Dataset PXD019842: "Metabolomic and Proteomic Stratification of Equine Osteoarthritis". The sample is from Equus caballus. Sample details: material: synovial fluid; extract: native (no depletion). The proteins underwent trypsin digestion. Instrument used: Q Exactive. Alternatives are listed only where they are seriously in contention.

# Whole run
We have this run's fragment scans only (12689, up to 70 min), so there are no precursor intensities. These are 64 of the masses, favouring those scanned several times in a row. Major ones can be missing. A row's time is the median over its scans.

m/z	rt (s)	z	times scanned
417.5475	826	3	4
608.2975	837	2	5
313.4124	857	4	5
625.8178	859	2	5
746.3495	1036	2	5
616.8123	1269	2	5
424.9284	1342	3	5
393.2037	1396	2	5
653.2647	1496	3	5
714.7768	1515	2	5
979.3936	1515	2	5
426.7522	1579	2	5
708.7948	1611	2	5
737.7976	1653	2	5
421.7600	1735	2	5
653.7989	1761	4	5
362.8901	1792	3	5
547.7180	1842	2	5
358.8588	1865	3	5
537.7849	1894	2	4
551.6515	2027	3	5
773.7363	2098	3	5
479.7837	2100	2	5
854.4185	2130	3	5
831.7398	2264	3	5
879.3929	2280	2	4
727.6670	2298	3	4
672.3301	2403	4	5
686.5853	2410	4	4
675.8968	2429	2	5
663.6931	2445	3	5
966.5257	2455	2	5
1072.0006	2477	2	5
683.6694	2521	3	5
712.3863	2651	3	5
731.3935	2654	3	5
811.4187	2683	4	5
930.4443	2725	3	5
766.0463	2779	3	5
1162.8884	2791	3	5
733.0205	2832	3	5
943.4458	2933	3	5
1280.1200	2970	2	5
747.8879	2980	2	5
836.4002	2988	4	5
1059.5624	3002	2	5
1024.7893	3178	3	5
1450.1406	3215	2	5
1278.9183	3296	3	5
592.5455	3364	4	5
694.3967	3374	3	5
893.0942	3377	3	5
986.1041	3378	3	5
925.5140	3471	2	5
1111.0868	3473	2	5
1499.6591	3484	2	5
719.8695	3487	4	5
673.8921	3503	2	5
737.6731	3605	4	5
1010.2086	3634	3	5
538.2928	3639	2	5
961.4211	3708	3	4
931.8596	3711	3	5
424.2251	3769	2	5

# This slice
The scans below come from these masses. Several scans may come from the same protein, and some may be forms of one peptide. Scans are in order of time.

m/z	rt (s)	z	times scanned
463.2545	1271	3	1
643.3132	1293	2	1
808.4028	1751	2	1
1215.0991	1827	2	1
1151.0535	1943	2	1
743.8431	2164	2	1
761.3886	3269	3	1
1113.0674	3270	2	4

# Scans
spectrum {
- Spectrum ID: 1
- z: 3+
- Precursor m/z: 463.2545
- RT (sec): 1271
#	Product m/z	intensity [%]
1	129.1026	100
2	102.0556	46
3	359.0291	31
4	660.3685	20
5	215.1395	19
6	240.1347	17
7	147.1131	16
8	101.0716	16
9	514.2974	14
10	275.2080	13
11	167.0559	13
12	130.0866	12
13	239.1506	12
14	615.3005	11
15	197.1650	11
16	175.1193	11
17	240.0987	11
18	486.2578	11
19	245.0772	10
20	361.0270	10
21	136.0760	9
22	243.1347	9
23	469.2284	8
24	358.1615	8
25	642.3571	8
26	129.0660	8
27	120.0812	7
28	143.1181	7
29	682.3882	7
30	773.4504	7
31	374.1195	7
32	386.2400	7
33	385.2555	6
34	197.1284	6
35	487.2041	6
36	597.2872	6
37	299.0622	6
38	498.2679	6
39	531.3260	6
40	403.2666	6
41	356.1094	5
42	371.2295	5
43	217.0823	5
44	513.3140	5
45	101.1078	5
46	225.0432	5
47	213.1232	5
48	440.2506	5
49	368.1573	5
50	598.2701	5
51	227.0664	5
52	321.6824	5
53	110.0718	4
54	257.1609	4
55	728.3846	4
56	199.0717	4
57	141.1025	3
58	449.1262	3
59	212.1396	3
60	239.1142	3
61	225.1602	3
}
Peak identities:
  147.1131 y1 +K
  275.2080 y2 +K
  403.2666 y3 +Q
  531.3260 y4 +Q
  660.3685 y5 +E
  773.4504 y6 +L
  371.2295 b3 +KLE
  486.2578 b4 +D
  615.3005 b5 +E
  728.3846 b6 +L
  129.1026 y1-H2O
  130.0866 y1-NH3
  385.2555 y3-H2O
  386.2400 y3-NH3
  513.3140 y4-H2O
  514.2974 y4-NH3
  642.3571 y5-H2O
  321.6824 y5-H2O^2
  225.1602 b2-NH3
  469.2284 b4-NH3
  597.2872 b5-H2O
  598.2701 b5-NH3
  101.1078 a1
  356.1094 internal-EDE-H2O
  358.1615 internal-LED
  374.1195 internal-EDE
  487.2041 internal-LEDE
  101.0716 immonium Q
  102.0556 immonium E
Ranking: {"KLEDELEQQKK": "99%"}

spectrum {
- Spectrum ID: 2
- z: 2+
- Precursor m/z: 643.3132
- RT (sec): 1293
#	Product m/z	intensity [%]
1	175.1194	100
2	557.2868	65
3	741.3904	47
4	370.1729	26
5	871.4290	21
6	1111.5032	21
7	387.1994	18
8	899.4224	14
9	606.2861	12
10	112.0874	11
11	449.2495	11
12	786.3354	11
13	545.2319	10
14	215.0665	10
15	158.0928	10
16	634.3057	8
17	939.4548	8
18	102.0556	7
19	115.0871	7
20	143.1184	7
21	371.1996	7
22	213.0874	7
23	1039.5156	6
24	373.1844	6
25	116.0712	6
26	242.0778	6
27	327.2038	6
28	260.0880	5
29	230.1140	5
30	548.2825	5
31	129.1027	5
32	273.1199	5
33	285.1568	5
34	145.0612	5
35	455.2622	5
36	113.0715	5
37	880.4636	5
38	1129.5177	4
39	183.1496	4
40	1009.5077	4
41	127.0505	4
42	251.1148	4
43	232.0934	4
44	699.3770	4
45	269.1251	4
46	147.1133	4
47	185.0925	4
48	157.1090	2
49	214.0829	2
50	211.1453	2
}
Peak identities:
  175.1194 y1 +R
  387.1994 y3 +PD
  741.3904 y7
  371.1996 y7^2
  449.2495 y8^2 +R
  557.2868 y10^2 +SE
  260.0880 b2 +(+57.02)-DS
  545.2319 b4 +ER
  786.3354 b7 +PSG
  899.4224 b8 +I
  1111.5032 b10 +PD
  157.1090 y1-H2O
  158.0928 y1-NH3
  273.1199 y2-NH3
  370.1729 y3-NH3
  880.4636 y8-NH3
  1009.5077 y9-NH3
  548.2825 y10-H2O^2
  242.0778 b2-H2O
  145.0612 a1
  232.0934 a2
  871.4290 a8
  634.3057 prec-H2O^2
  183.1496 internal-IP-CO
  185.0925 internal-PS
  211.1453 internal-IP
  213.0874 internal-PD
  373.1844 internal-SER
  102.0556 immonium E
  112.0874 immonium R-NH3
Ranking: {"(+57.02)-DSERPSGIPDR": "70%", "D(+57.02)SERPSGIPDR": "20%"}

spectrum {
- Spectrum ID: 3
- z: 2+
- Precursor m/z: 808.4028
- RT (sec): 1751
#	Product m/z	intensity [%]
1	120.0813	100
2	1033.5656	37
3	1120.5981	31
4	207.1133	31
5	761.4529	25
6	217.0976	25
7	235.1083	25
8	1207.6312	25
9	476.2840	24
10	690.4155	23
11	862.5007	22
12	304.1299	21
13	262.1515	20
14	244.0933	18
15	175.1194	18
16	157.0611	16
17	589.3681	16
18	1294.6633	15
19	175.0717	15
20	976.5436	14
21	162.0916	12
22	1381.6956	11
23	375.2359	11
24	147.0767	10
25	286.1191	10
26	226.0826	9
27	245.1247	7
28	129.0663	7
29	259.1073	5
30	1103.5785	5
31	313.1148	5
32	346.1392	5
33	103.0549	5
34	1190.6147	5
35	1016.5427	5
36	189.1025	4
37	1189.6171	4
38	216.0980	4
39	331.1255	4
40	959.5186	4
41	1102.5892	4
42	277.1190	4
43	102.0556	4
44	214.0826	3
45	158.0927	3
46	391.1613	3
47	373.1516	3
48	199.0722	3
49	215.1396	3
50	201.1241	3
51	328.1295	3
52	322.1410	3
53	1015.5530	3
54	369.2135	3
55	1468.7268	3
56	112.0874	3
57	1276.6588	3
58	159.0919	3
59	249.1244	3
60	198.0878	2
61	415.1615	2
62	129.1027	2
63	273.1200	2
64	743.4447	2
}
Peak identities:
  175.1194 y1 +R
  262.1515 y2 +S
  375.2359 y3 +I
  476.2840 y4 +T
  589.3681 y5 +L
  690.4155 y6 +T
  761.4529 y7 +A
  862.5007 y8 +T
  976.5436 y9 +N
  1033.5656 y10 +G
  1120.5981 y11 +S
  1207.6312 y12 +S
  1294.6633 y13 +S
  1381.6956 y14 +S
  1468.7268 y15 +S
  235.1083 b2 +FS
  322.1410 b3 +S
  158.0927 y1-NH3
  245.1247 y2-NH3
  743.4447 y7-H2O
  959.5186 y9-NH3
  1015.5530 y10-H2O
  1016.5427 y10-NH3
  1102.5892 y11-H2O
  1103.5785 y11-NH3
  1189.6171 y12-H2O
  1190.6147 y12-NH3
  1276.6588 y13-H2O
  217.0976 b2-H2O
  304.1299 b3-H2O
  391.1613 b4-H2O
  207.1133 a2
  147.0767 internal-SS-CO
  157.0611 internal-SS-H2O
  175.0717 internal-SS
  198.0878 internal-NT-H2O
  201.1241 internal-IS
  215.1396 internal-TL
  216.0980 internal-NT
  273.1200 internal-GNT
  346.1392 internal-SSGN
  112.0874 immonium R-NH3
  120.0813 immonium F
Ranking: {"FSSSSSGNTATLTISR": "99%"}

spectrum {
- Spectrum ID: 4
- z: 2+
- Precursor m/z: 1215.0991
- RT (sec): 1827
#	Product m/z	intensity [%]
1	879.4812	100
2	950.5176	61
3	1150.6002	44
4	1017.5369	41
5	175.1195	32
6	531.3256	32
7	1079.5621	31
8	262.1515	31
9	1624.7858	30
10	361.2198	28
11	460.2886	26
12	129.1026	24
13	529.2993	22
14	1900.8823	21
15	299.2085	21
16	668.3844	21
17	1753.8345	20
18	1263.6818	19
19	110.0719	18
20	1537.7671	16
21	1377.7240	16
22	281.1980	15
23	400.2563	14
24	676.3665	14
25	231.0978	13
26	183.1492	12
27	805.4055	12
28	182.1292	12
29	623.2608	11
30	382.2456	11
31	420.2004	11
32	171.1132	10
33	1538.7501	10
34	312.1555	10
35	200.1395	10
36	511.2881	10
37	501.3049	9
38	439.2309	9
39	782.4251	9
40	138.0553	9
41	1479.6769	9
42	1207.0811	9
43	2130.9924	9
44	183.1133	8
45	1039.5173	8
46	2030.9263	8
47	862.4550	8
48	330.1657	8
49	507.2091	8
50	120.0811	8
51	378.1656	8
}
Peak identities:
  175.1195 y1 +R
  262.1515 y2 +S
  361.2198 y3 +V
  460.2886 y4 +V
  531.3256 y5 +A
  668.3844 y6 +H
  782.4251 y7 +N
  879.4812 y8 +P
  950.5176 y9 +A
  1079.5621 y10 +E
  1150.6002 y11 +A
  1263.6818 y12 +L
  1377.7240 y13 +N
  1537.7671 y14 +C(+57.02)
  1624.7858 y15 +S
  1753.8345 y16 +E
  2130.9924 y19 +TEF
  200.1395 b2 +KA
  299.2085 b3 +V
  400.2563 b4 +T
  529.2993 b5 +E
  676.3665 b6 +F
  805.4055 b7 +E
  1479.6769 b13
  862.4550 y8-NH3
  182.1292 b2-H2O
  183.1133 b2-NH3
  281.1980 b3-H2O
  382.2456 b4-H2O
  511.2881 b5-H2O
  501.3049 a5
  171.1132 internal-AV
  231.0978 internal-TE
  312.1555 internal-VTE-H2O
  330.1657 internal-VTE
  378.1656 internal-TEF
  420.2004 internal-APNH
  507.2091 internal-TEFE
  110.0719 immonium H
  120.0811 immonium F
Ranking: {"KAVTEFESC(+57.02)NLAEAPNHAVVSR": "99%"}

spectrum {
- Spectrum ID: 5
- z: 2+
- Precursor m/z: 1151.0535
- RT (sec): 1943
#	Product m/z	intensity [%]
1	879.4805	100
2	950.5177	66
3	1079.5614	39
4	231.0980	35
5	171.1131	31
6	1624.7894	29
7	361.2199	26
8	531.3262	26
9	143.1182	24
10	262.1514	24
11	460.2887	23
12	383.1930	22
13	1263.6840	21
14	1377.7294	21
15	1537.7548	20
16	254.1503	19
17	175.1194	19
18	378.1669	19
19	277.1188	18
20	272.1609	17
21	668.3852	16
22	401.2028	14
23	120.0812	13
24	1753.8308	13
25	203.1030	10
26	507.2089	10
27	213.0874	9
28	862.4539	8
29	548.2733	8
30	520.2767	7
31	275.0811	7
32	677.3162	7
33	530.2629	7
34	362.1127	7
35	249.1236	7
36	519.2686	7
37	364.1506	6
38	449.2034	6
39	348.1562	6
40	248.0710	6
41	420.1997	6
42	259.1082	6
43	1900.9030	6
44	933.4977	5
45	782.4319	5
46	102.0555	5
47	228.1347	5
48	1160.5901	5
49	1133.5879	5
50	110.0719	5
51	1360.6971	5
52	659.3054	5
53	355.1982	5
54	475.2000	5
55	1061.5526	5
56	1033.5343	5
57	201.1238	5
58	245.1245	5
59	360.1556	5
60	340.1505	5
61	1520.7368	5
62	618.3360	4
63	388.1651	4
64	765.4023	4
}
Relative to scan 4, the neutral mass is about 128.09 Da lighter. Recurring here: scan 4's y8, y9, y10, y12, y13, y14, y15 and y16. Shifted by that mass: scan 4's b3 to 171.1131 (b2 here), b4 to 272.1609 (b3 here), b5 to 401.2028 (b4 here), b6 to 548.2733 (b5 here), b7 to 677.3162 (b6 here).
Peak identities:
  175.1194 y1 +R
  262.1514 y2 +S
  361.2199 y3 +V
  460.2887 y4 +V
  531.3262 y5 +A
  668.3852 y6 +H
  782.4319 y7 +N
  879.4805 y8 +P
  950.5177 y9 +A
  1079.5614 y10 +E
  1263.6840 y12 +LA
  1377.7294 y13 +N
  1537.7548 y14 +C(+57.02)
  1624.7894 y15 +S
  1753.8308 y16 +E
  1900.9030 y17 +F
  171.1131 b2 +AV
  272.1609 b3 +T
  401.2028 b4 +E
  548.2733 b5 +F
  677.3162 b6 +E
  245.1245 y2-NH3
  765.4023 y7-NH3
  862.4539 y8-NH3
  933.4977 y9-NH3
  1061.5526 y10-H2O
  1360.6971 y13-NH3
  1520.7368 y14-NH3
  254.1503 b3-H2O
  383.1930 b4-H2O
  530.2629 b5-H2O
  659.3054 b6-H2O
  143.1182 a2
  520.2767 a5
  201.1238 internal-VT
  203.1030 internal-TE-CO
  213.0874 internal-TE-H2O
  228.1347 internal-NL
  231.0980 internal-TE
  248.0710 internal-SC(+57.02)
  249.1236 internal-EF-CO
  259.1082 internal-EF-H2O
  275.0811 internal-C(+57.02)N
  277.1188 internal-EF
  360.1556 internal-TEF-H2O
  362.1127 internal-SC(+57.02)N
  364.1506 internal-FES
  378.1669 internal-TEF
  388.1651 internal-C(+57.02)NL
  420.1997 internal-APNH
  475.2000 internal-SC(+57.02)NL
  507.2089 internal-TEFE
  519.2686 internal-PNHAV
  618.3360 internal-PNHAVV
  102.0555 immonium E
  110.0719 immonium H
  120.0812 immonium F
Ranking: {"AVTEFESC(+57.02)NLAEAPNHAVVSR": "99%"}

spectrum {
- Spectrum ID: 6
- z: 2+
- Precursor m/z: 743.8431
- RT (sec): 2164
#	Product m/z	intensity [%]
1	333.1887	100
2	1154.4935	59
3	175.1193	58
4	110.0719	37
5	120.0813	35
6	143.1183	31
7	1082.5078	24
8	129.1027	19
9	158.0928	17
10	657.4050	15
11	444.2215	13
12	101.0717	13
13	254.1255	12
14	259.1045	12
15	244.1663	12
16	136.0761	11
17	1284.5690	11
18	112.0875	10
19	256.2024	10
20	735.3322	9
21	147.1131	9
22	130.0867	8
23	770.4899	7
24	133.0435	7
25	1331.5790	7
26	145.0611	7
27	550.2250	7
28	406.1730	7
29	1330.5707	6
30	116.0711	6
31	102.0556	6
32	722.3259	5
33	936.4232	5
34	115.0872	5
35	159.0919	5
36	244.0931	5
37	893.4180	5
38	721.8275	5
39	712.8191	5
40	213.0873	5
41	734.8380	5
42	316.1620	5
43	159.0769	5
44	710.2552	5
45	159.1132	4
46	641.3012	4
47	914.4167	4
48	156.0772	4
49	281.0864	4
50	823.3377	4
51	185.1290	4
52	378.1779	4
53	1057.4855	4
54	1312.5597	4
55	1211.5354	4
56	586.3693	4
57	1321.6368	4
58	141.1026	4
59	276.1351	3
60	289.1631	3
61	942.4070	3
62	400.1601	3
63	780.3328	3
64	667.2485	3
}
Peak identities:
  175.1193 y1 +R
  333.1887 y3 +GT
  145.0611 b2 +SG
  259.1045 b3 +N
  406.1730 b4 +F
  1154.4935 b10
  1312.5597 b12 +GT
  158.0928 y1-NH3
  316.1620 y3-NH3
  550.2250 y5-NH3
  710.2552 y6-NH3
  823.3377 y7-NH3
  936.4232 y8-NH3
  378.1779 a4
  1284.5690 a12
  734.8380 prec-H2O^2
  735.3322 prec-NH3^2
  159.0769 internal-GT
  276.1351 internal-FQ
  101.0717 immonium Q
  112.0875 immonium R-NH3
  120.0813 immonium F
  133.0435 immonium C(cam)
Ranking: {"SGNFQLLC(+57.02)PDGTR and a sodium ion in place of a proton (+21.982 Da), position not fixed by the fragments": "90%"}

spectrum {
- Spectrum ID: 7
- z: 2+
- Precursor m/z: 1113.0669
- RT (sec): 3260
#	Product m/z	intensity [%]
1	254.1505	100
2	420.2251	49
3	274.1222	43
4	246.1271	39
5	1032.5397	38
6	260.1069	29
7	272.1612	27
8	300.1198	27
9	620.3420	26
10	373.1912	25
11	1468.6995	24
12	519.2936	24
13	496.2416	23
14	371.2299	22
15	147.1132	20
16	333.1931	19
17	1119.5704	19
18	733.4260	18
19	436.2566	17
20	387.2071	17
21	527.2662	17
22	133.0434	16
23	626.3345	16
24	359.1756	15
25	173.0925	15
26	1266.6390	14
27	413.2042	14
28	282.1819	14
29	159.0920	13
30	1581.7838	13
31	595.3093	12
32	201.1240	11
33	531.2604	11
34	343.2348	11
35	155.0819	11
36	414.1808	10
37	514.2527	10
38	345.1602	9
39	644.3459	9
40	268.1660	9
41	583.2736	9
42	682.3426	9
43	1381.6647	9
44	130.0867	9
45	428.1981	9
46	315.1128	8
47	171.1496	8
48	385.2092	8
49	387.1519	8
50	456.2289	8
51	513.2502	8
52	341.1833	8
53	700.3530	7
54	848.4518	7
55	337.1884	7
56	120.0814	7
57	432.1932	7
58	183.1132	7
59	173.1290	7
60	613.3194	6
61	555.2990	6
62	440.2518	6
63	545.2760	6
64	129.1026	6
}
Peak identities:
  147.1132 y1 +K
  333.1931 y2 +W
  420.2251 y3 +S
  519.2936 y4 +V
  620.3420 y5 +T
  733.4260 y6 +L
  848.4518 y7 +D
  1032.5397 y9 +PS
  1119.5704 y10 +S
  1266.6390 y11 +F
  1381.6647 y12 +D
  1468.6995 y13 +S
  1581.7838 y14 +I
  173.0925 b2 +AT
  272.1612 b3 +V
  371.2299 b4 +V
  531.2604 b5 +C(+57.02)
  644.3459 b6 +L
  129.1026 y1-H2O
  130.0867 y1-NH3
  155.0819 b2-H2O
  254.1505 b3-H2O
  513.2502 b5-H2O
  626.3345 b6-H2O
  343.2348 a4
  173.1290 internal-TV-CO
  183.1132 internal-TV-H2O
  201.1240 internal-TV
  246.1271 internal-C(+57.02)L-CO
  260.1069 internal-VC(+57.02)
  274.1222 internal-C(+57.02)L
  300.1198 internal-PSD
  359.1756 internal-VVC(+57.02)
  373.1912 internal-VC(+57.02)L
  387.1519 internal-SPSD
  387.2071 internal-C(+57.02)LI
  413.2042 internal-PSDL
  514.2527 internal-PSDLT
  613.3194 internal-PSDLTV
  120.0814 immonium F
  133.0434 immonium C(cam)
  159.0920 immonium W
Ranking: {"ATVVC(+57.02)LISDFSPSDLTVSWK": "99%"}

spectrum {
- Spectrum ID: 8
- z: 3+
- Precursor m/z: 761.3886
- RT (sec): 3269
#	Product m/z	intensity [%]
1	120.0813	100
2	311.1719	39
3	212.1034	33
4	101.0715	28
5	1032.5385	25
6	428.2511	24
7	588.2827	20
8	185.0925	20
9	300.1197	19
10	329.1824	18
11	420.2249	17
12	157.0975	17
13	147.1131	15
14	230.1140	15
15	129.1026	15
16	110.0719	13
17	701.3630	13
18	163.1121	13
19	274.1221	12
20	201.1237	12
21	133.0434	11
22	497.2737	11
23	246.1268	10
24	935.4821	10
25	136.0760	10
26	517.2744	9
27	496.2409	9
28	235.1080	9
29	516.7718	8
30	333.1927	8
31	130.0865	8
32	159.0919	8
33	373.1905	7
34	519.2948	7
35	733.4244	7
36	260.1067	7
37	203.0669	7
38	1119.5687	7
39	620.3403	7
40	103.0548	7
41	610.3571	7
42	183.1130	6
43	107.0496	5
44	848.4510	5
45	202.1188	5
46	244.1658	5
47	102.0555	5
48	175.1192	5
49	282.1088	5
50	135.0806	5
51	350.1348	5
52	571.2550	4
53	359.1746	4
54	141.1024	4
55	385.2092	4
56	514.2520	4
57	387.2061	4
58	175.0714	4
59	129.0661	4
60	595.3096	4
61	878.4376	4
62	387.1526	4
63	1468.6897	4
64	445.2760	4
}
Against scan 7, the neutral mass is about 57.02 Da heavier. Recurring here: that scan's y3, y4, y5, y6, y7, y9, y10 and y13. Moved by the same mass: that scan's b2 to 230.1140, b3 to 329.1824, b4 to 428.2511, b5 to 588.2827, b6 to 701.3630.
Peak identities:
  147.1131 y1 +K
  333.1927 y2 +W
  420.2249 y3 +S
  519.2948 y4 +V
  620.3403 y5 +T
  733.4244 y6 +L
  848.4510 y7 +D
  935.4821 y8 +S
  1032.5385 y9 +P
  516.7718 y9^2
  1119.5687 y10 +S
  1468.6897 y13 +SDF
  129.0661 b1 +(+57.02)-A
  230.1140 b2 +T
  329.1824 b3 +V
  428.2511 b4 +V
  588.2827 b5 +C(+57.02)
  701.3630 b6 +L
  129.1026 y1-H2O
  130.0865 y1-NH3
  212.1034 b2-H2O
  311.1719 b3-H2O
  101.0715 a1
  202.1188 a2
  157.0975 internal-SP-CO
  175.0714 internal-SD-CO
  183.1130 internal-TV-H2O
  185.0925 internal-SP
  201.1237 internal-TV
  203.0669 internal-SD
  235.1080 internal-FS
  246.1268 internal-C(+57.02)L-CO
  260.1067 internal-VC(+57.02)
  274.1221 internal-C(+57.02)L
  282.1088 internal-PSD-H2O
  300.1197 internal-PSD
  350.1348 internal-SDF
  359.1746 internal-VVC(+57.02)
  373.1905 internal-VC(+57.02)L
  387.1526 internal-SPSD
  387.2061 internal-C(+57.02)LI
  514.2520 internal-PSDLT
  120.0813 immonium F
  133.0434 immonium C(cam)
  159.0919 immonium W
  517.2744 y9^2+i
Ranking: {"(+57.02)-ATVVC(+57.02)LISDFSPSDLTVSWK": "90%"}

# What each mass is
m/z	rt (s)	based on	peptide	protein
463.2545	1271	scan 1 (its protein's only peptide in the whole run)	KLEDELEQQKK	AIG1-type G domain-containing protein (F7BTI3) (rests on one peptide)
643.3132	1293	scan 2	(+57.02)-DSERPSGIPDR (site uncertain)	IGL
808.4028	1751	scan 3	FSSSSSGNTATLTISR	a variant or close relative of IGL
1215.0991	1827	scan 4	KAVTEFESC(+57.02)NLAEAPNHAVVSR	Transferrin (O97973)
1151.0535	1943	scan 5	AVTEFESC(+57.02)NLAEAPNHAVVSR	Transferrin (O97973)
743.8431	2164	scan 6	SGNFQLLC(+57.02)PDGTR plus a sodium ion in place of a proton (+21.982 Da), site not determined	Transferrin (O97973)
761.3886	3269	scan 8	(+57.02)-ATVVC(+57.02)LISDFSPSDLTVSWK	IGL
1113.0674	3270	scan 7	ATVVC(+57.02)LISDFSPSDLTVSWK	IGL

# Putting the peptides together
- Scans 2 and 3: 2 peptides of Immmunoglobulin lambda light chain variable region (IGL, A0A0A1E417) or of its close relatives.
- Scans 4, 5 and 6: 3 peptides of Transferrin (O97973). These scans cover residues 12-46 of its 61 residues.